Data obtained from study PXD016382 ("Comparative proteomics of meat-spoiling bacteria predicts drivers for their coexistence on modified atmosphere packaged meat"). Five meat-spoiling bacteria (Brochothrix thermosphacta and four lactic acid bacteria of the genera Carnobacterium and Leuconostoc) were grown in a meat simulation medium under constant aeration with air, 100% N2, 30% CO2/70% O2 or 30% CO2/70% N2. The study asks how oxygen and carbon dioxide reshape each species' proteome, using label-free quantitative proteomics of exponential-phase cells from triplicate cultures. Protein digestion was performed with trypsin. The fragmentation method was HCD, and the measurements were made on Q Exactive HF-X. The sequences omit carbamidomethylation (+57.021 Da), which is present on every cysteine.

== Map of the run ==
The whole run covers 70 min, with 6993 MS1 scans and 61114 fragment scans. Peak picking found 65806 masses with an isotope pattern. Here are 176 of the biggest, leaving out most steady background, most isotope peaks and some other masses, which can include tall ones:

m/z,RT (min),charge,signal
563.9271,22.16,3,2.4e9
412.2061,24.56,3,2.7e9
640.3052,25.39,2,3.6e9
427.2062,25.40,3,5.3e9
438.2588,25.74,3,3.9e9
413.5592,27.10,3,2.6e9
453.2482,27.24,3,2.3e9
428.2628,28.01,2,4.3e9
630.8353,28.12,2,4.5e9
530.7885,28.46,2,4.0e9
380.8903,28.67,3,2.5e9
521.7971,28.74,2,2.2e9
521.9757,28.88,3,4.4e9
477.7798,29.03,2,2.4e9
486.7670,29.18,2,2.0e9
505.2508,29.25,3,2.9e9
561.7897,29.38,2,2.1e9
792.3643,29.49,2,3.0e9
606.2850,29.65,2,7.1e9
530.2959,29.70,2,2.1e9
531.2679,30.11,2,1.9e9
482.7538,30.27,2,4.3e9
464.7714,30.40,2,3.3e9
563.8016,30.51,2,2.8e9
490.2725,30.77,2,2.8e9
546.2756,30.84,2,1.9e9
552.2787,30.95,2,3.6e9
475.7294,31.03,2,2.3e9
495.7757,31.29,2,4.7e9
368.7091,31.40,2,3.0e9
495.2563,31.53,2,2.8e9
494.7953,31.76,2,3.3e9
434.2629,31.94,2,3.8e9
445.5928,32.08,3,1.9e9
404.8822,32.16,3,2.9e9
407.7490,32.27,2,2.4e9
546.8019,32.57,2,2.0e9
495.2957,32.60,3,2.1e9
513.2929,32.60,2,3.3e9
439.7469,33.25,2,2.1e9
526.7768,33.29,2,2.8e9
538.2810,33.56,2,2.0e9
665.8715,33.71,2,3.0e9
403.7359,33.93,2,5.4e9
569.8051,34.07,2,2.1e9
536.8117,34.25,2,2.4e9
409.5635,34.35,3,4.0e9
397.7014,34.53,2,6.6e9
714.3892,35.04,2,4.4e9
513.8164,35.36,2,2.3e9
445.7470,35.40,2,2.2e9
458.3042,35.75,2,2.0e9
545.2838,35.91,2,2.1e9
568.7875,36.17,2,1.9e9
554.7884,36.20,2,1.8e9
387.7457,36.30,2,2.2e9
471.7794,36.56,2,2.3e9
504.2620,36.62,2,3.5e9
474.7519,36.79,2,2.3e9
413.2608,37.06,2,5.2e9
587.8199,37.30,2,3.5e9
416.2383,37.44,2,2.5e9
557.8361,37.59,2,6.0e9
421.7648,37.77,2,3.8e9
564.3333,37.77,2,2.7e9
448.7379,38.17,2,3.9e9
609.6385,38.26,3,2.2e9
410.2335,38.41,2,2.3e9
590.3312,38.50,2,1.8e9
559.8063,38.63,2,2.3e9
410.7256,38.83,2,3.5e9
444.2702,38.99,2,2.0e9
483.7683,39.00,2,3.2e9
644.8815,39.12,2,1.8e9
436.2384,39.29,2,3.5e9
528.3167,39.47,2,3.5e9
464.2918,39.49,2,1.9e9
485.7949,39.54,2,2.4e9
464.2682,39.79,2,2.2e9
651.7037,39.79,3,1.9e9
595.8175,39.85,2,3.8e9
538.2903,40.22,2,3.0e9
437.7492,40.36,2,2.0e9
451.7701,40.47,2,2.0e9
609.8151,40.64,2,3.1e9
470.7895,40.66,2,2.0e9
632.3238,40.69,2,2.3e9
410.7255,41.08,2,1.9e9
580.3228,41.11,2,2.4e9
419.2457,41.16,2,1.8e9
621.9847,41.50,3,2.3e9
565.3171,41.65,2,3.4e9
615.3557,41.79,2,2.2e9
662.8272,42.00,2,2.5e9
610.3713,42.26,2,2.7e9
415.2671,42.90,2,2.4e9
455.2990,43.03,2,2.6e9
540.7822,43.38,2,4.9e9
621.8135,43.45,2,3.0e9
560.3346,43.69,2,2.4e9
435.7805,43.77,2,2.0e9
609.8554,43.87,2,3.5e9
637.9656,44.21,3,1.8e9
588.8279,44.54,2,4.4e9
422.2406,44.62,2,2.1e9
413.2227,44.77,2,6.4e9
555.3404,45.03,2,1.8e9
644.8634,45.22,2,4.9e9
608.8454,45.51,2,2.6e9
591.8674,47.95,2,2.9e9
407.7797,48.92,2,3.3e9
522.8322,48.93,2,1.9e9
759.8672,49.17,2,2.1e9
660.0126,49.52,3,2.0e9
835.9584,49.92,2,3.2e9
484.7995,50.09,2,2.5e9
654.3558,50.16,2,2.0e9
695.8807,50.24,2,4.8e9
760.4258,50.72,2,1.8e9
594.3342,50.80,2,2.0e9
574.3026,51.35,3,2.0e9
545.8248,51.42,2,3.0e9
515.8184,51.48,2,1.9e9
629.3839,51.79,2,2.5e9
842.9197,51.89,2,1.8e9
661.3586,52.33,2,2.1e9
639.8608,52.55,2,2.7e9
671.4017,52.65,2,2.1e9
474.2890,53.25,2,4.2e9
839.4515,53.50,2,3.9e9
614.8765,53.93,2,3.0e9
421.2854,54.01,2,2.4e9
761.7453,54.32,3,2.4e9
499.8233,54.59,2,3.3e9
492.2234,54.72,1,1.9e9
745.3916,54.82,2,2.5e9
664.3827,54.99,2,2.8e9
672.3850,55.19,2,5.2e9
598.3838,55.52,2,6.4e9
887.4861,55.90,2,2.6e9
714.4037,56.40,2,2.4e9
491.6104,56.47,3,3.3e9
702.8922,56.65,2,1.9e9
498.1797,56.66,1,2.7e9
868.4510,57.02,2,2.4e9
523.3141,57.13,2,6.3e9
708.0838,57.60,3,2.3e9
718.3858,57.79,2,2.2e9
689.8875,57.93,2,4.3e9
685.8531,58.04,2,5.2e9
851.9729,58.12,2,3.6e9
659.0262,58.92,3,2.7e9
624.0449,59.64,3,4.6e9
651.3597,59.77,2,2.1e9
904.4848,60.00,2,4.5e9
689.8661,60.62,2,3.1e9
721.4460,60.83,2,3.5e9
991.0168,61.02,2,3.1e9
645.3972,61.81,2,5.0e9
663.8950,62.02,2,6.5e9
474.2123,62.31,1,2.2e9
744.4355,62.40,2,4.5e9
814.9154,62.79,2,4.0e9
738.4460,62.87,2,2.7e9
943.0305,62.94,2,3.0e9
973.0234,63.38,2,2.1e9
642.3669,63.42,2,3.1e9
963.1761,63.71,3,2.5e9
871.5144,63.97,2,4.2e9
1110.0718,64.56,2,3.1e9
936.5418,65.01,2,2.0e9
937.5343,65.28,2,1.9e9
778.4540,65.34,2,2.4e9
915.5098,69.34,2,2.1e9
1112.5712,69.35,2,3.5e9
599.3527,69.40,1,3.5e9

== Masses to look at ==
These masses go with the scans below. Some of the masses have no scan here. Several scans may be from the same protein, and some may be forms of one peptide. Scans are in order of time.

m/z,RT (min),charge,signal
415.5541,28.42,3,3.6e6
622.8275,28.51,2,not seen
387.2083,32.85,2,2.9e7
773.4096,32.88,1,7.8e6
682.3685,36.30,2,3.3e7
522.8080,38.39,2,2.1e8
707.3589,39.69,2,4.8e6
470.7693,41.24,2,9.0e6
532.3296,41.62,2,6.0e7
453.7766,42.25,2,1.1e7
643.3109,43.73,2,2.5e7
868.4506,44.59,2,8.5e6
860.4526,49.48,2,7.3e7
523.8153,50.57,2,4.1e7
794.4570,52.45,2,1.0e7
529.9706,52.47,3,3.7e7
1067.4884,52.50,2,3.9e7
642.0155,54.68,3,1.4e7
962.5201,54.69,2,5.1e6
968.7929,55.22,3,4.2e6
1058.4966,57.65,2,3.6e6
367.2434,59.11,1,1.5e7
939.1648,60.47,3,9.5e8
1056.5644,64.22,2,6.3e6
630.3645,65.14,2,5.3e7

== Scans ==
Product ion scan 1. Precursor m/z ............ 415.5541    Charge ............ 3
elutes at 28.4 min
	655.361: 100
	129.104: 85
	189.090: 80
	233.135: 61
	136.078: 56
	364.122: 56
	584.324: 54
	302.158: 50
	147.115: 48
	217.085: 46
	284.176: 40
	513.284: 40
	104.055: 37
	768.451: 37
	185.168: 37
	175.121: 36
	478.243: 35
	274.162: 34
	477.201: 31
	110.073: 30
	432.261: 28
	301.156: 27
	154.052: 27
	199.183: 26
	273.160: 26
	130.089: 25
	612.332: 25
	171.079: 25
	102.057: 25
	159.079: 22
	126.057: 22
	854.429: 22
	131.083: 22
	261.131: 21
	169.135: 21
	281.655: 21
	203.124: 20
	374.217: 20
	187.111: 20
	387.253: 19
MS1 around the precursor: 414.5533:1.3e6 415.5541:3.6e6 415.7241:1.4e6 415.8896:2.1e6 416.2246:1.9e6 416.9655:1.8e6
Possible sequences: {"SEM[Oxidation]IIAATQHK": "almost certain"}
Protein: Glycine--tRNA ligase beta subunit (glyS, A0A7Z8G3R4)
Peaks accounted for:
102.057,imm E
104.055,imm M
110.073,imm H
129.104,y1-H2O
130.089,y1-NH3
147.115,y1
189.090,a2
217.085,b2
233.135,M[Oxidation]I-CO internal
261.131,M[Oxidation]I internal
284.176,y2
301.156,ATQ internal
364.122,b3
374.217,M[Oxidation]II internal
432.261,y8-H2O++
513.284,y4
584.324,y5
655.361,y6
768.451,y7

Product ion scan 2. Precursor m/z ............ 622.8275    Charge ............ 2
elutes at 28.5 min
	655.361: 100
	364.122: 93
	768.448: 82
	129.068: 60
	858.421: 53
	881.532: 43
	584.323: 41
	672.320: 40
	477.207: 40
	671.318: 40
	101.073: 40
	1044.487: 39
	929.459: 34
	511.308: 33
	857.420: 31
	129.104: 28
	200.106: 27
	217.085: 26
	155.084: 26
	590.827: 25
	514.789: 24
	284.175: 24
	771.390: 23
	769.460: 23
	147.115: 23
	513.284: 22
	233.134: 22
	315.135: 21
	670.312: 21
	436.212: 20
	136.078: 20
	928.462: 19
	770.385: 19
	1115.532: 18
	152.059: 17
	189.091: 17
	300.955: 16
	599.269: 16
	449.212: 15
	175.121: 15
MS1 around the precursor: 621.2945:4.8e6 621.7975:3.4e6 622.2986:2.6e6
The same neutral mass as scan 1, in a different charge state and at about the same time. The peaks in common include that scan's b2, b3, y1, y2, y4, y5, y6 and y7.
Possible sequences: {"SEM[Oxidation]IIAATQHK": "almost certain"}
Protein: Glycine--tRNA ligase beta subunit (glyS, A0A7Z8G3R4)
Peaks accounted for:
101.073,imm Q
129.104,y1-H2O
147.115,y1
189.091,a2
217.085,b2
284.175,y2
364.122,b3
449.212,a4
477.207,b4
513.284,y4
514.789,y9++
584.323,y5
590.827,precursor-CH4SO++
655.361,y6
768.448,y7
881.532,y8

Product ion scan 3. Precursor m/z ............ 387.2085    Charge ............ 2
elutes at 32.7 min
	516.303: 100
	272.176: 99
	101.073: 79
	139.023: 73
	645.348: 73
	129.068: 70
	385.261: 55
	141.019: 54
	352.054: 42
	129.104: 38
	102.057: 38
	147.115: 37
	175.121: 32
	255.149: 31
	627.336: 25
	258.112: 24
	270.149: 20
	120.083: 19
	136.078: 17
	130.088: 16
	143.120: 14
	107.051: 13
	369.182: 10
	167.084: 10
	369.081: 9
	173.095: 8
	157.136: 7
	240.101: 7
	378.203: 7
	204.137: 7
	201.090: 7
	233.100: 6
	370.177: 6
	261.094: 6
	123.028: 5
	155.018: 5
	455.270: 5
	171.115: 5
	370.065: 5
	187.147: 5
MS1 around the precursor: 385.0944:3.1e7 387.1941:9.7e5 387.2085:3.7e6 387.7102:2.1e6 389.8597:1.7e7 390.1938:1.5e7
Possible sequences: {"GAEMLPR": "almost certain"}
Protein: Diacylglycerol kinase (MX635_03745, A0AAW8R768)
Peaks accounted for:
101.073,a2
102.057,imm E
129.068,b2
173.095,AE-CO internal
175.121,y1
201.090,AE internal
233.100,EM-CO internal
240.101,b3-H2O
255.149,y2-NH3
258.112,b3
261.094,EM internal
272.176,y2
378.203,precursor-H2O++
385.261,y3
516.303,y4
627.336,y5-H2O
645.348,y5

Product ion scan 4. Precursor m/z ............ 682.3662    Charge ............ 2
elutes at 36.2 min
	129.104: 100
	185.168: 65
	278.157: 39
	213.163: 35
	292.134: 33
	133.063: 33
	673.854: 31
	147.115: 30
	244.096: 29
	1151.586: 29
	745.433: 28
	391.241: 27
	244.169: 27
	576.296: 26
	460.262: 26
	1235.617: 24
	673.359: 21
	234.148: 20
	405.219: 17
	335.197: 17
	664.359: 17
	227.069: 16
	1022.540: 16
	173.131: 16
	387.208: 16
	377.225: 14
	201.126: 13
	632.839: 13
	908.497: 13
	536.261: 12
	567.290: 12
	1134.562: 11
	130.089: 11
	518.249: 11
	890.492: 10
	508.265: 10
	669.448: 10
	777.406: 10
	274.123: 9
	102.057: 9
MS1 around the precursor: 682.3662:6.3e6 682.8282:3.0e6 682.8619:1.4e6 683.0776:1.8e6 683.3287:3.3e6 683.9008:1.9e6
Possible sequences: {"KSEELEEALTSK": "highly likely"}
Protein: YitT family protein (CKN69_10580, A0A2R8A155)
Peaks accounted for:
102.057,imm E
129.104,y1-H2O
130.089,y1-NH3
147.115,y1
234.148,y2
335.197,y3
673.359,precursor-H2O++
777.406,y7
890.492,y8
1235.617,y11

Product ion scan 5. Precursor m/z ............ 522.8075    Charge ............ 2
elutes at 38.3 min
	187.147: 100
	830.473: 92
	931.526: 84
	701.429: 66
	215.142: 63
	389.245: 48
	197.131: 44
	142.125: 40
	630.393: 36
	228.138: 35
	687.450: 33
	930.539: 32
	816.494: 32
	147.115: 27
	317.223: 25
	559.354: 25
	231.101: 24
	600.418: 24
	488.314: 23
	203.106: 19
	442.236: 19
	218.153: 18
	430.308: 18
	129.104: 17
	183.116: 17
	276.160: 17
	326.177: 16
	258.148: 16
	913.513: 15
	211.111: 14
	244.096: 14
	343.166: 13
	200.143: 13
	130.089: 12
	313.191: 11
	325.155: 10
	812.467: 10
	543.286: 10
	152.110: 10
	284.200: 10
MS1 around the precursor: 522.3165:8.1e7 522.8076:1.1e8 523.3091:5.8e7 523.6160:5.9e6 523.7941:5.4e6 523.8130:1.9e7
Possible sequences: {"ITEAAAVLEK": "almost certain"}
Protein: Glycine--tRNA ligase beta subunit (glyS, A0A7Z8G3R4)
Peaks accounted for:
129.104,y1-H2O
130.089,y1-NH3
147.115,y1
187.147,a2
197.131,b2-H2O
203.106,TE-CO internal
215.142,b2
231.101,TE internal
258.148,y2-H2O
276.160,y2
284.200,AVL internal
313.191,AAAV internal
326.177,b3-H2O
343.166,EAAA internal
389.245,y3
488.314,y4
559.354,y5
630.393,y6
701.429,y7
812.467,y8-H2O
830.473,y8
913.513,y9-H2O
931.526,y9
Looks chimeric with: INESGIIVAK (2+, m/z 522.32): y2 218.153, b2 228.138, y3 317.223, y4 430.308, y6 600.418, y7 687.450, y8 816.494, y9 930.539

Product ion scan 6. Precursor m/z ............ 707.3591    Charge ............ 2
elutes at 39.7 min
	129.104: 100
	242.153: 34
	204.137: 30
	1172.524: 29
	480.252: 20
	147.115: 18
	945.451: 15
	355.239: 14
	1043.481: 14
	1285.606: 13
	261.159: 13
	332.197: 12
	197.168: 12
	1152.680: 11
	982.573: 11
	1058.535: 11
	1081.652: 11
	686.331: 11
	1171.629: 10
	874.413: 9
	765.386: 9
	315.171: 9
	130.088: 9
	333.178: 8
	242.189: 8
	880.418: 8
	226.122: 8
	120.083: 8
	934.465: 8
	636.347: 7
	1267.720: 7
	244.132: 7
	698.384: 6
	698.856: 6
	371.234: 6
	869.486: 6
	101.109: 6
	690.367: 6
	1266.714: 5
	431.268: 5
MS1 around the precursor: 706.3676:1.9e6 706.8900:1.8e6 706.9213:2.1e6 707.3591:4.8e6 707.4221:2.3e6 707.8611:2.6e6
Possible sequences: {"KIEYDEGVFEGK": "almost certain"}
Protein: Diacylglycerol kinase (MX635_03745, A0AAW8R768)
Peaks accounted for:
101.109,a1
120.083,imm F
129.104,y1-H2O
130.088,y1-NH3
147.115,y1
204.137,y2
242.189,b2
315.171,y3-H2O
333.178,y3
371.234,b3
480.252,y4
636.347,y6
765.386,y7
880.418,y8
934.465,b8
1043.481,y9
1172.524,y10
1285.606,y11

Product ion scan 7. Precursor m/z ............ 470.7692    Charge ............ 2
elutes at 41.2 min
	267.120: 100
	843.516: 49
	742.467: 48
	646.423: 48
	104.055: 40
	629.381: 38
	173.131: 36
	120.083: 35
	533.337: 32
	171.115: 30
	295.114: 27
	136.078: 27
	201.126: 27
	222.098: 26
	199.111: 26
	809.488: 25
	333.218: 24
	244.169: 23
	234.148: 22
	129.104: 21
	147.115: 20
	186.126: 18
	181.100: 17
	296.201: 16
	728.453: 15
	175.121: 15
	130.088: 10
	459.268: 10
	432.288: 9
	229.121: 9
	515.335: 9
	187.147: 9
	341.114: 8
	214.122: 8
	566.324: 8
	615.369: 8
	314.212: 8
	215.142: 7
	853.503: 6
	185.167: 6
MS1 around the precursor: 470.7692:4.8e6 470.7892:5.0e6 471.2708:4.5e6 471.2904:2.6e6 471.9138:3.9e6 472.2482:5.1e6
Possible sequences: {"MYITVVSK": "almost certain"}
Protein: YitT family protein (CKN69_10580, A0A2R8A155)
Peaks accounted for:
104.055,imm M
129.104,y1-H2O
130.088,y1-NH3
136.078,imm Y
147.115,y1
173.131,TV-CO internal
187.147,IT-CO internal
201.126,TV internal
215.142,IT internal
234.148,y2
267.120,a2
295.114,b2
296.201,ITV-H2O internal
314.212,ITV internal
333.218,y3
432.288,y4
533.337,y5
646.423,y6
809.488,y7
Looks chimeric with: PTINQLVR (2+, m/z 470.79): y1 175.121, b2 199.111, y4 515.335, y5 629.381, y6 742.467, y7 843.516

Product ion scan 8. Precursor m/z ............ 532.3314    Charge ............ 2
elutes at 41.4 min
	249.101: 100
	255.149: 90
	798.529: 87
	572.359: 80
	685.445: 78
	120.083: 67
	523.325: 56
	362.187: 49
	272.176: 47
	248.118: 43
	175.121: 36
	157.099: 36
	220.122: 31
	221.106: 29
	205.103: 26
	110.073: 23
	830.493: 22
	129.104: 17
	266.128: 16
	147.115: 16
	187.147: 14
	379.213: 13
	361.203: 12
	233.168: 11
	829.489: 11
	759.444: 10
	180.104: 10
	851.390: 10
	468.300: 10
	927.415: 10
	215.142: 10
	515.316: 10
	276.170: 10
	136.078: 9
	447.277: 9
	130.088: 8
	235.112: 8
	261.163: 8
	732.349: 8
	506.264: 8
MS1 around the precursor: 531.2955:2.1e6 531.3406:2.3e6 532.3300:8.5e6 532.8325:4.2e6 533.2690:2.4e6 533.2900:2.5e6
Possible sequences: {"QHLIGLNIR": "almost certain"}
Protein: Glycine--tRNA ligase beta subunit (glyS, A0A7Z8G3R4)
Peaks accounted for:
110.073,imm H
175.121,y1
248.118,b2-H2O
249.101,b2-NH3
266.128,b2
361.203,b3-H2O
362.187,b3-NH3
379.213,b3
468.300,y8++
523.325,precursor-H2O++
572.359,y5
685.445,y6
798.529,y7

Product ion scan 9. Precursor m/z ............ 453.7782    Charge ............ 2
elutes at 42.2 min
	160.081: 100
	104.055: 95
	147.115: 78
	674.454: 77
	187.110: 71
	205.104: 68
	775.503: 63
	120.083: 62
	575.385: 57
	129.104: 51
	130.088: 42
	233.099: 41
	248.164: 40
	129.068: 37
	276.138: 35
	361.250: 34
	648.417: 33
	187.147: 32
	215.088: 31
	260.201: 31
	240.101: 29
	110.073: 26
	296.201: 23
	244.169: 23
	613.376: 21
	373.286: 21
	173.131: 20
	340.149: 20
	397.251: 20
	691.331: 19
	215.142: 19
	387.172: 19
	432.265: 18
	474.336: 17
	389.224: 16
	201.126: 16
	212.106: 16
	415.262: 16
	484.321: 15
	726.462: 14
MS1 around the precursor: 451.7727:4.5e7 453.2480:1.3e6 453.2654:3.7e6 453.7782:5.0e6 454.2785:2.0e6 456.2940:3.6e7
Possible sequences: {"MTVTIITK": "almost certain"}
Protein: YitT family protein (CKN69_10580, A0A2R8A155)
Peaks accounted for:
104.055,imm M
129.104,y1-H2O
130.088,y1-NH3
147.115,y1
173.131,TV-CO internal
187.147,TI-CO internal
201.126,TV internal
205.104,a2
215.088,b2-H2O
215.142,TI internal
233.099,b2
248.164,y2
361.250,y3
415.262,TVTI internal
474.336,y4
575.385,y5
674.454,y6
775.503,y7

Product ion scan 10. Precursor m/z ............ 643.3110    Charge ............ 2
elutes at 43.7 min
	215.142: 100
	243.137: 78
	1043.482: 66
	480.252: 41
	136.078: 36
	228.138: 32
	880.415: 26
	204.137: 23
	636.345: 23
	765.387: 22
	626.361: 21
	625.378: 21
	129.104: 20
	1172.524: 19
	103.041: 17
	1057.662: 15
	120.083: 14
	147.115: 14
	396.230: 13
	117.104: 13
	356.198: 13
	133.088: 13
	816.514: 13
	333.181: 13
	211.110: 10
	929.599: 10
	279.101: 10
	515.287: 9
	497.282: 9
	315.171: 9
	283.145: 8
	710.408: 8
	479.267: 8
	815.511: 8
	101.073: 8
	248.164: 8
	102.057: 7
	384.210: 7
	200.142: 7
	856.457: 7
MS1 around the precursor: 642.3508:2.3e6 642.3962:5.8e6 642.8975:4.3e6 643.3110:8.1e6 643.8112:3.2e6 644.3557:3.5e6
Compared with scan 6, the neutral mass is about 128.10 Da lighter. Recurring here: that scan's y2, y3, y4, y6, y7, y8, y9 and y10. Shifted by that mass: scan 6's b3 to 243.137 (b2 here).
Possible sequences: {"IEYDEGVFEGK": "almost certain"}
Protein: Diacylglycerol kinase (MX635_03745, A0AAW8R768)
Peaks accounted for:
102.057,imm E
120.083,imm F
129.104,y1-H2O
136.078,imm Y
147.115,y1
204.137,y2
215.142,a2
243.137,b2
279.101,YD internal
315.171,y3-H2O
333.181,y3
480.252,y4
636.345,y6
765.387,y7
880.415,y8
1043.482,y9
1172.524,y10

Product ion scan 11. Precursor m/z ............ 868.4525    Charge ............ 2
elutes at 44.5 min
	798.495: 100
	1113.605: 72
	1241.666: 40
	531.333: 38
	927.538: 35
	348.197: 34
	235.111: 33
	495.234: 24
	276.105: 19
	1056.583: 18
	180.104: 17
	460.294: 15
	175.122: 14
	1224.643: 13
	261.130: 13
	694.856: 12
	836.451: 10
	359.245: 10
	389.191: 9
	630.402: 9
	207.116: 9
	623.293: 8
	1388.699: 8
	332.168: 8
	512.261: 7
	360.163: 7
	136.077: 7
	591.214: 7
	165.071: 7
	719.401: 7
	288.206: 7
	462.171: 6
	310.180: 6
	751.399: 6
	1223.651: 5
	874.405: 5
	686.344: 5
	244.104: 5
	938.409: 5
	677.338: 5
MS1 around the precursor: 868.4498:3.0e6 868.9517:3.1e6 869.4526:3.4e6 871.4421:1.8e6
Possible sequences: {"YALM[Oxidation]QGEEPAVATAIR": "almost certain"}
Protein: Glycine--tRNA ligase beta subunit (glyS, A0A7Z8G3R4)
Peaks accounted for:
136.077,imm Y
175.122,y1
207.116,a2
235.111,b2
261.130,LM[Oxidation] internal
276.105,M[Oxidation]Q internal
288.206,y2
332.168,ALM[Oxidation] internal
348.197,b3
359.245,y3
389.191,LM[Oxidation]Q internal
460.294,y4
462.171,M[Oxidation]QGE internal
495.234,b4
531.333,y5
623.293,b5
630.402,y6
686.344,y13-NH3++
694.856,y13++
719.401,y14-CH4SO++
751.399,y14++
798.495,y8
836.451,precursor-CH4SO++
874.405,b8-CH4SO
927.538,y9
938.409,b8
1056.583,y10
1113.605,y11
1223.651,y12-H2O
1224.643,y12-NH3
1241.666,y12
1388.699,y13

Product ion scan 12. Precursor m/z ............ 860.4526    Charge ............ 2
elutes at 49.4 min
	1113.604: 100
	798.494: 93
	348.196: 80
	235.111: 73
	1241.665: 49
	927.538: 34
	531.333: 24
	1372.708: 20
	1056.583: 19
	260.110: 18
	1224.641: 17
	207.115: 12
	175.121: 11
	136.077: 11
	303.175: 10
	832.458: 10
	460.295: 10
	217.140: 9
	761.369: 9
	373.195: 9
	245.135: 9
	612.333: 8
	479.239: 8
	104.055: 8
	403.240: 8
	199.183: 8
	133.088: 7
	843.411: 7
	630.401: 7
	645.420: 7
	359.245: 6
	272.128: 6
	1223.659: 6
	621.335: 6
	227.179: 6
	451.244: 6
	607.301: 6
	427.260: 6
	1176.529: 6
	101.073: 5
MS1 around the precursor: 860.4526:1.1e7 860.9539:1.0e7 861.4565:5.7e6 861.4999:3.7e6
Against scan 11, this peptide measures about 16.00 Da lighter. The peaks in common include scan 11's y4, y5, y6, y8, y9, y10, y11 and y12. Shifted by that mass: scan 11's b4 to 479.239, b5 to 607.301, y13 to 1372.708.
Possible sequences: {"YALMQGEEPAVATAIR": "almost certain"}
Protein: Glycine--tRNA ligase beta subunit (glyS, A0A7Z8G3R4)
Peaks accounted for:
101.073,imm Q
104.055,imm M
136.077,imm Y
175.121,y1
207.115,a2
217.140,LM-CO internal
235.111,b2
245.135,LM internal
260.110,MQ internal
348.196,b3
359.245,y3
373.195,LMQ internal
451.244,a4
460.295,y4
479.239,b4
531.333,y5
607.301,b5
612.333,y12-H2O++
621.335,y12++
630.401,y6
798.494,y8
927.538,y9
1056.583,y10
1113.604,y11
1223.659,y12-H2O
1224.641,y12-NH3
1241.665,y12
1372.708,y13

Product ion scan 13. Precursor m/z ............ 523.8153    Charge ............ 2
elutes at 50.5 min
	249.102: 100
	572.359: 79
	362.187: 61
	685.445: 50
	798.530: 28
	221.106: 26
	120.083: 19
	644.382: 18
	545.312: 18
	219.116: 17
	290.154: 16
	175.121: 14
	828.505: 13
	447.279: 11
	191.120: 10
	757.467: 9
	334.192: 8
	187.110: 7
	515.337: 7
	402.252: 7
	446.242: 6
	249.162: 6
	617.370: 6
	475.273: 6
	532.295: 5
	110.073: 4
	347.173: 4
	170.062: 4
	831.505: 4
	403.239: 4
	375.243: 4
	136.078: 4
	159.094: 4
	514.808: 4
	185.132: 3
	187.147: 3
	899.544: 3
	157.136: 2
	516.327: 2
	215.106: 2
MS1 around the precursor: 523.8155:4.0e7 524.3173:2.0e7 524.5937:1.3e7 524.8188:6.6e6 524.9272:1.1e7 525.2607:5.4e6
Against scan 8, this peptide measures about 17.03 Da lighter. Shared peaks include that scan's y1, y5, y6 and y7. Shifted by that mass: that scan's b2 to 249.102, b3 to 362.187.
Possible sequences: {"[Gln->pyro-Glu]-QHLIGLNIR": "almost certain"}
Protein: Glycine--tRNA ligase beta subunit (glyS, A0A7Z8G3R4)
Peaks accounted for:
110.073,imm H
175.121,y1
221.106,a2
249.102,b2
334.192,a3
362.187,b3
402.252,y3
447.279,a4
475.273,b4
514.808,precursor-H2O++
515.337,y4
532.295,b5
572.359,y5
685.445,y6
798.530,y7
Looks chimeric with: FAALVVVGDR (2+, m/z 523.81): b2 219.116, b3 290.154, y3 347.173, b4 403.239, y4 446.242, y5 545.312, y6 644.382, b8 757.467, y8 828.505, y9 899.544

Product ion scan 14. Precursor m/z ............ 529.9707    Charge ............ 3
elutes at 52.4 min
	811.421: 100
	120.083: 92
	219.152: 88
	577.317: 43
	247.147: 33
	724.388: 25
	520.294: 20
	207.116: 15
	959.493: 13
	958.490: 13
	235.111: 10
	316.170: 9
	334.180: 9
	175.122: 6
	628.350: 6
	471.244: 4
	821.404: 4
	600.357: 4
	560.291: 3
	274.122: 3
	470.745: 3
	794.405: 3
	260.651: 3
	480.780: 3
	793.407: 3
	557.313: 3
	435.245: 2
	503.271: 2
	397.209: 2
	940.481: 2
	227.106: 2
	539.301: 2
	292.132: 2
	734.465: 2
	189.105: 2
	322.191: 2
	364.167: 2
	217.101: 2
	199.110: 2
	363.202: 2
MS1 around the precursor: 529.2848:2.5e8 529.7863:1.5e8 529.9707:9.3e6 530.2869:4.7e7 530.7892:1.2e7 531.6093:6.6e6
Possible sequences: {"RLAESAPEVIDFIK": "about even"}
Protein: Glycine--tRNA ligase beta subunit (glyS, A0A7Z8G3R4), if the peptide is right
Peaks accounted for:
120.083,imm F
363.202,b7++
480.780,y8++
539.301,b5-H2O
557.313,b5
628.350,b6

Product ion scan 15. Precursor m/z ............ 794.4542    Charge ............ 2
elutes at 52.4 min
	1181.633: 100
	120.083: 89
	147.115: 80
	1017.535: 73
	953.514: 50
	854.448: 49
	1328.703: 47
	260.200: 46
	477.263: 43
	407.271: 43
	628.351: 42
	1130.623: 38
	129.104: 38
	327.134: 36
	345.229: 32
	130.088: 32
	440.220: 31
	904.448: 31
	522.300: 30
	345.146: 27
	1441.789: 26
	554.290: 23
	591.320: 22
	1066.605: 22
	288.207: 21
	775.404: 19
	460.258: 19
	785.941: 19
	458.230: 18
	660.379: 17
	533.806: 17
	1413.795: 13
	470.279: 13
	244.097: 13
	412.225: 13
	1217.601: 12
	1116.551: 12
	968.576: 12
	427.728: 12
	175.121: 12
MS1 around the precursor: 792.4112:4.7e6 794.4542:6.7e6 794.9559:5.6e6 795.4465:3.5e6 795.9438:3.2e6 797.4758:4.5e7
Possible sequences: {"RLAESAPEVIDFIK": "almost certain"}
Protein: Glycine--tRNA ligase beta subunit (glyS, A0A7Z8G3R4)
Peaks accounted for:
120.083,imm F
129.104,y1-H2O
130.088,y1-NH3
147.115,y1
260.200,y2
407.271,y3
427.728,b8++
470.279,b4
477.263,b9++
522.300,y4
533.806,b10++
554.290,PEVID internal
591.320,b11++
628.351,b6
785.941,precursor-NH3++
854.448,b8
953.514,b9
1066.605,b10
1181.633,b11
1328.703,b12
1413.795,y13-H2O
1441.789,b13

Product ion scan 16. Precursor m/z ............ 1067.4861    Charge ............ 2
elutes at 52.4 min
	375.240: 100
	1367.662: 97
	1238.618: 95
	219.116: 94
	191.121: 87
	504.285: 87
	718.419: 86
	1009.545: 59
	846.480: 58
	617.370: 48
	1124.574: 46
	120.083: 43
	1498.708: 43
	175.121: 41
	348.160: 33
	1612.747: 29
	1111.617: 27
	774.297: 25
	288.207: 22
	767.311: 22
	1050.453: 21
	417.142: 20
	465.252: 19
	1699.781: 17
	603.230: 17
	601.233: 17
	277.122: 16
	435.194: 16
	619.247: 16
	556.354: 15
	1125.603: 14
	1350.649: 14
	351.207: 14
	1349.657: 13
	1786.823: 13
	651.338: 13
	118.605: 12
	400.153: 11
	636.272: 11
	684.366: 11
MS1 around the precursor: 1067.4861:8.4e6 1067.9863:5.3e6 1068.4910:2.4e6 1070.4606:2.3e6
Possible sequences: {"AFESSNMENDYQTLESLR": "almost certain"}
Protein: Glycine--tRNA ligase beta subunit (glyS, A0A7Z8G3R4)
Peaks accounted for:
120.083,imm F
175.121,y1
191.121,a2
219.116,b2
277.122,FE internal
288.207,y2
348.160,b3
375.240,y3
435.194,b4
504.285,y4
617.370,y5
619.247,b6-NH3
636.272,b6
718.419,y6
767.311,b7
846.480,y7
1009.545,y8
1124.574,y9
1238.618,y10
1349.657,y11-H2O
1350.649,y11-H2O 13C
1367.662,y11
1498.708,y12
1612.747,y13
1699.781,y14
1786.823,y15

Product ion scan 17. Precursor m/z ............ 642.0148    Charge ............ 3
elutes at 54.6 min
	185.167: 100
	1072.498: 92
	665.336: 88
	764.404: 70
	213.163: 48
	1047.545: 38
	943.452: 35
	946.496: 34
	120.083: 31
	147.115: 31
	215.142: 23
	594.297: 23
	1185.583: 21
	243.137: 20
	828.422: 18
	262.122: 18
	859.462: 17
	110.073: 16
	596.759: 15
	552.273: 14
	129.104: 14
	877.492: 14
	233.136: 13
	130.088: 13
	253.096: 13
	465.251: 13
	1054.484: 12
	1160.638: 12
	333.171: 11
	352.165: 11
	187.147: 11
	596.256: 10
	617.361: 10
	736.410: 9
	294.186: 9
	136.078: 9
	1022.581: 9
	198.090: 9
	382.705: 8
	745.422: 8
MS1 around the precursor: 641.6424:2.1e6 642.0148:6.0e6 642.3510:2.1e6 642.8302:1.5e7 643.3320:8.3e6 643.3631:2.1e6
Possible sequences: {"HDVIEAVLTSNQEDLIK": "almost certain"}
Protein: Glycine--tRNA ligase beta subunit (glyS, A0A7Z8G3R4)
Peaks accounted for:
110.073,imm H
129.104,y1-H2O
130.088,y1-NH3
147.115,y1
187.147,y3++
215.142,LT internal
243.137,IE internal
253.096,b2
333.171,b6++
352.165,b3
382.705,b7++
465.251,b4
594.297,b5
617.361,y5
665.336,b6
736.410,a7
745.422,y6
764.404,b7
859.462,y7
877.492,b8
946.496,y8
1047.545,y9
1160.638,y10
Looks chimeric with: VLEDYLEEFK (2+, m/z 642.83): b2 213.163, y2 294.186, y4 552.273, y6 828.422, y7 943.452, y8 1072.498, y9 1185.583

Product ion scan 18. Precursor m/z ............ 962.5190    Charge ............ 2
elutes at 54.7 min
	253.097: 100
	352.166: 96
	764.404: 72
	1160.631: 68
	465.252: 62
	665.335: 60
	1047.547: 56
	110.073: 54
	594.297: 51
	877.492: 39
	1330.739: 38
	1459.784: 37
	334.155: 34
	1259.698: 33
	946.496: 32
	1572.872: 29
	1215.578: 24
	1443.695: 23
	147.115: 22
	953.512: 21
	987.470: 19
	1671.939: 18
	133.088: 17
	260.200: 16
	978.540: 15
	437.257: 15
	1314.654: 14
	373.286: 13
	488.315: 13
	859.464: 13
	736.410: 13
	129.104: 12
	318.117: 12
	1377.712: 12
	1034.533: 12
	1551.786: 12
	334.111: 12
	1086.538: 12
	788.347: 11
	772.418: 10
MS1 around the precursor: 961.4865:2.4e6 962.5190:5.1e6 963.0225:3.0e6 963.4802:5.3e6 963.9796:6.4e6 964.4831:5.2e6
The same neutral mass as scan 17, in a different charge state and at about the same time. Shared peaks include scan 17's b6, b7, b8, y1, y7, y8, y9 and y10.
Possible sequences: {"HDVIEAVLTSNQEDLIK": "almost certain"}
Protein: Glycine--tRNA ligase beta subunit (glyS, A0A7Z8G3R4)
Peaks accounted for:
110.073,imm H
129.104,y1-H2O
147.115,y1
253.097,b2
260.200,y2
334.155,b3-H2O
352.166,b3
373.286,y3
437.257,a4
465.252,b4
488.315,y4
594.297,b5
665.335,b6
736.410,a7
764.404,b7
859.464,y7
877.492,b8
946.496,y8
953.512,precursor-H2O++
978.540,b9
1047.547,y9
1160.631,y10
1259.698,y11
1330.739,y12
1459.784,y13
1572.872,y14
1671.939,y15
Looks chimeric with: GNPTIEVEVYTESGAFGR (2+, m/z 963.48): y9 987.470, y10 1086.538, y11 1215.578, y12 1314.654, y13 1443.695

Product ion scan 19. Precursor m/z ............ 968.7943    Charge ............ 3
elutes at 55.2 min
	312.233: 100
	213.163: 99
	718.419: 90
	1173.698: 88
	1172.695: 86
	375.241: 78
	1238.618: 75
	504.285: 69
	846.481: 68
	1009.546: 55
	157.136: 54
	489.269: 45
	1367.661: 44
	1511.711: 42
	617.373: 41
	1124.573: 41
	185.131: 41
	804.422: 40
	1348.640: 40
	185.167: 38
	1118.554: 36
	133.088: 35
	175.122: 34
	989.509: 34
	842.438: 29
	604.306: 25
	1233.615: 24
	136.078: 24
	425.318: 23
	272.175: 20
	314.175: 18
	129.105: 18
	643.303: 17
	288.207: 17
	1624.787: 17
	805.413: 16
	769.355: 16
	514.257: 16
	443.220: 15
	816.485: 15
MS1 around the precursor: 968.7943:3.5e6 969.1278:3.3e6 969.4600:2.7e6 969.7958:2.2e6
Relative to scan 16, this peptide measures about 770.40 Da heavier. Shared peaks include that scan's y4, y5, y6, y7, y8, y9, y10 and y11. Shifted by that mass: scan 16's b2 to 989.509 (b9 here), b3 to 1118.554 (b10 here).
Possible sequences: {"ALEEAEKAFESSNMENDYQTLESLR": "almost certain"}
Protein: Glycine--tRNA ligase beta subunit (glyS, A0A7Z8G3R4)
Peaks accounted for:
136.078,imm Y
157.136,a2
175.122,y1
185.131,b2
288.207,y2
314.175,b3
375.241,y3
443.220,b4
504.285,y4
514.257,b5
617.373,y5
643.303,b6
718.419,y6
769.355,b14++
842.438,b8
846.481,y7
989.509,b9
1009.546,y8
1118.554,b10
1124.573,y9
1238.618,y10
1367.661,y11

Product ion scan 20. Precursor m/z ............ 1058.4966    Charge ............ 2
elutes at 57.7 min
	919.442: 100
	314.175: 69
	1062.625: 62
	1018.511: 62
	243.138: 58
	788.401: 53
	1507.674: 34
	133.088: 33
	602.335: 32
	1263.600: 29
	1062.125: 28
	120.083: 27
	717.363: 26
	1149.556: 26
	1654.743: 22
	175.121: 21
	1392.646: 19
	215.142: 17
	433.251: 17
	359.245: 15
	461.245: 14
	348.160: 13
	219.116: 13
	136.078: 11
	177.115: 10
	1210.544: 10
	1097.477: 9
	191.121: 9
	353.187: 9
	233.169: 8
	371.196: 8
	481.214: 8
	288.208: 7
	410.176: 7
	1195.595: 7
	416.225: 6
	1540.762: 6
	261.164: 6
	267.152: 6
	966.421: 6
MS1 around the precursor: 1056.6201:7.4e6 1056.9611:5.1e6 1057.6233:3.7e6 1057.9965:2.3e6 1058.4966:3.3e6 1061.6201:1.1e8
Possible sequences: {"IEAFFDENMVMADNEAIR via the M+1 peak": "almost certain"}
Protein: Glycine--tRNA ligase beta subunit (glyS, A0A7Z8G3R4)
Peaks accounted for:
120.083,imm F
175.121,y1
191.121,AF-CO internal
215.142,a2
219.116,AF internal
243.138,b2
288.208,y2
314.175,b3
348.160,EAF internal
359.245,y3
410.176,FFD internal
433.251,a4
461.245,b4
481.214,AFFD internal
602.335,y5
717.363,y6
788.401,y7
919.442,y8
1018.511,y9
1097.477,b9
1149.556,y10
1263.600,y11
1392.646,y12
1507.674,y13
1654.743,y14

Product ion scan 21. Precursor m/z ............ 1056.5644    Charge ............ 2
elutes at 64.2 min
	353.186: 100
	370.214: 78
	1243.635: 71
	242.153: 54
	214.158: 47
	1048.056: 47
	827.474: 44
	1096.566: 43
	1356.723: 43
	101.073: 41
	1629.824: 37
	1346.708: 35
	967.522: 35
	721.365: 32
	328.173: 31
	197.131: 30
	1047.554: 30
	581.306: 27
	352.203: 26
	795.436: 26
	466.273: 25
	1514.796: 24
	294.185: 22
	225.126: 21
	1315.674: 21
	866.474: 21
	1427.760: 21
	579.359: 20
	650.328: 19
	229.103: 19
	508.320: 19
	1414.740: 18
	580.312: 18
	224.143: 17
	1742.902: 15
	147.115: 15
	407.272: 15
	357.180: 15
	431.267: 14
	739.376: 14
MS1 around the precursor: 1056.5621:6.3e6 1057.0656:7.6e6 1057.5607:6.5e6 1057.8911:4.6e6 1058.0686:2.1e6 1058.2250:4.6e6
Possible sequences: {"QLQIDSALFETASEATLFK": "almost certain"}
Protein: Glycine--tRNA ligase beta subunit (glyS, A0A7Z8G3R4)
Peaks accounted for:
101.073,a1
147.115,y1
214.158,a2
224.143,b2-H2O
225.126,b2-NH3
242.153,b2
294.185,y2
352.203,b3-H2O
353.186,b3-NH3
357.180,QID internal
370.214,b3
407.272,y3
466.273,b4-NH3
508.320,y4
579.359,y5
580.312,b5-H2O
581.306,b5-NH3
739.376,b7-NH3
795.436,y7
866.474,y8
967.522,y9
1047.554,precursor-H2O++
1048.056,precursor-NH3++
1096.566,y10
1243.635,y11
1356.723,y12
1427.760,y13
1514.796,y14
1629.824,y15
1742.902,y16

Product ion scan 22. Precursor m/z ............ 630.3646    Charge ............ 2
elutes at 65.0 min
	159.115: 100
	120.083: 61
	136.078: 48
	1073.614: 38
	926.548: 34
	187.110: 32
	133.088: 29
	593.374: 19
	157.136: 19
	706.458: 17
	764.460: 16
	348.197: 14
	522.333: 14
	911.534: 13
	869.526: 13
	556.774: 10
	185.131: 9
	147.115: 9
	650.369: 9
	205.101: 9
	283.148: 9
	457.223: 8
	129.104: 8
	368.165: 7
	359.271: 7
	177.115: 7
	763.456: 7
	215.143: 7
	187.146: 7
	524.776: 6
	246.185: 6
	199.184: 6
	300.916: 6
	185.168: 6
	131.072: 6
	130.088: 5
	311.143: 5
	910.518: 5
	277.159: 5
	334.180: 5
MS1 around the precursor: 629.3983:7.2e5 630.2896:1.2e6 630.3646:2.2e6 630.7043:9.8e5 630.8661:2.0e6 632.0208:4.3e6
Possible sequences: {"SVFGYLAYLVK": "almost certain"}
Protein: Diacylglycerol kinase (MX635_03745, A0AAW8R768)
Peaks accounted for:
120.083,imm F
129.104,y1-H2O
130.088,y1-NH3
136.078,imm Y
147.115,y1
157.136,LA-CO internal
159.115,a2
185.131,LA internal
187.110,b2
205.101,FG internal
246.185,y2
277.159,YL internal
334.180,b3
348.197,YLA internal
359.271,y3
368.165,FGY internal
522.333,y4
593.374,y5
706.458,y6
869.526,y7
926.548,y8
1073.614,y9

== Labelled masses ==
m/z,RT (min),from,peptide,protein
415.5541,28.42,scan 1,SEM[Oxidation]IIAATQHK,glyS
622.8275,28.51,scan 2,SEM[Oxidation]IIAATQHK,glyS
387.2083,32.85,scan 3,GAEMLPR,Diacylglycerol kinase (A0AAW8R768)
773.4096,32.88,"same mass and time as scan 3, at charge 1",GAEMLPR,Diacylglycerol kinase (A0AAW8R768)
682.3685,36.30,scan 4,KSEELEEALTSK,YitT family protein (A0A2R8A155)
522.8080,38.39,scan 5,ITEAAAVLEK,glyS
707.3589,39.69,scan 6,KIEYDEGVFEGK,Diacylglycerol kinase (A0AAW8R768)
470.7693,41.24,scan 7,MYITVVSK,YitT family protein (A0A2R8A155)
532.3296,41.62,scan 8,QHLIGLNIR,glyS
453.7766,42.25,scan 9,MTVTIITK,YitT family protein (A0A2R8A155)
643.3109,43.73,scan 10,IEYDEGVFEGK,Diacylglycerol kinase (A0AAW8R768)
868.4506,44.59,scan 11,YALM[Oxidation]QGEEPAVATAIR,glyS
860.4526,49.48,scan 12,YALMQGEEPAVATAIR,glyS
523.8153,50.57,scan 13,[Gln->pyro-Glu]-QHLIGLNIR,glyS
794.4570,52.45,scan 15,RLAESAPEVIDFIK,glyS
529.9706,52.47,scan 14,RLAESAPEVIDFIK (uncertain),"glyS, if the peptide is right"
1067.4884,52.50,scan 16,AFESSNMENDYQTLESLR,glyS
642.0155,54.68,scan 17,HDVIEAVLTSNQEDLIK,glyS
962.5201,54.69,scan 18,HDVIEAVLTSNQEDLIK,glyS
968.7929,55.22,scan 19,ALEEAEKAFESSNMENDYQTLESLR,glyS
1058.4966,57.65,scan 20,IEAFFDENMVMADNEAIR via the M+1 peak,glyS
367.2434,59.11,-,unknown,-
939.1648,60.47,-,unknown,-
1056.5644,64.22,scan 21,QLQIDSALFETASEATLFK,glyS
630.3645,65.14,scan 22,SVFGYLAYLVK,Diacylglycerol kinase (A0AAW8R768)

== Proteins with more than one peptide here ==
- Scans 1, 2, 5, 8, 11, 12, 13, 15, 16, 17, 18, 19, 20 and 21: 10 peptides of Glycine--tRNA ligase beta subunit (glyS, A0A7Z8G3R4). These scans cover residues 415-430, 504-514, 520-533, 538-573, 605-648 and 651-668 of its 694 residues. Scan 14 may belong here too.
- Scans 3, 6, 10 and 22: 4 peptides of Diacylglycerol kinase (MX635_03745, A0AAW8R768). These scans cover residues 155-172 and 179-190 of its 347 residues.
- Scans 4, 7 and 9: 3 peptides of YitT family protein (CKN69_10580, A0A2R8A155). These scans cover residues 211-230 and 252-259 of its 293 residues.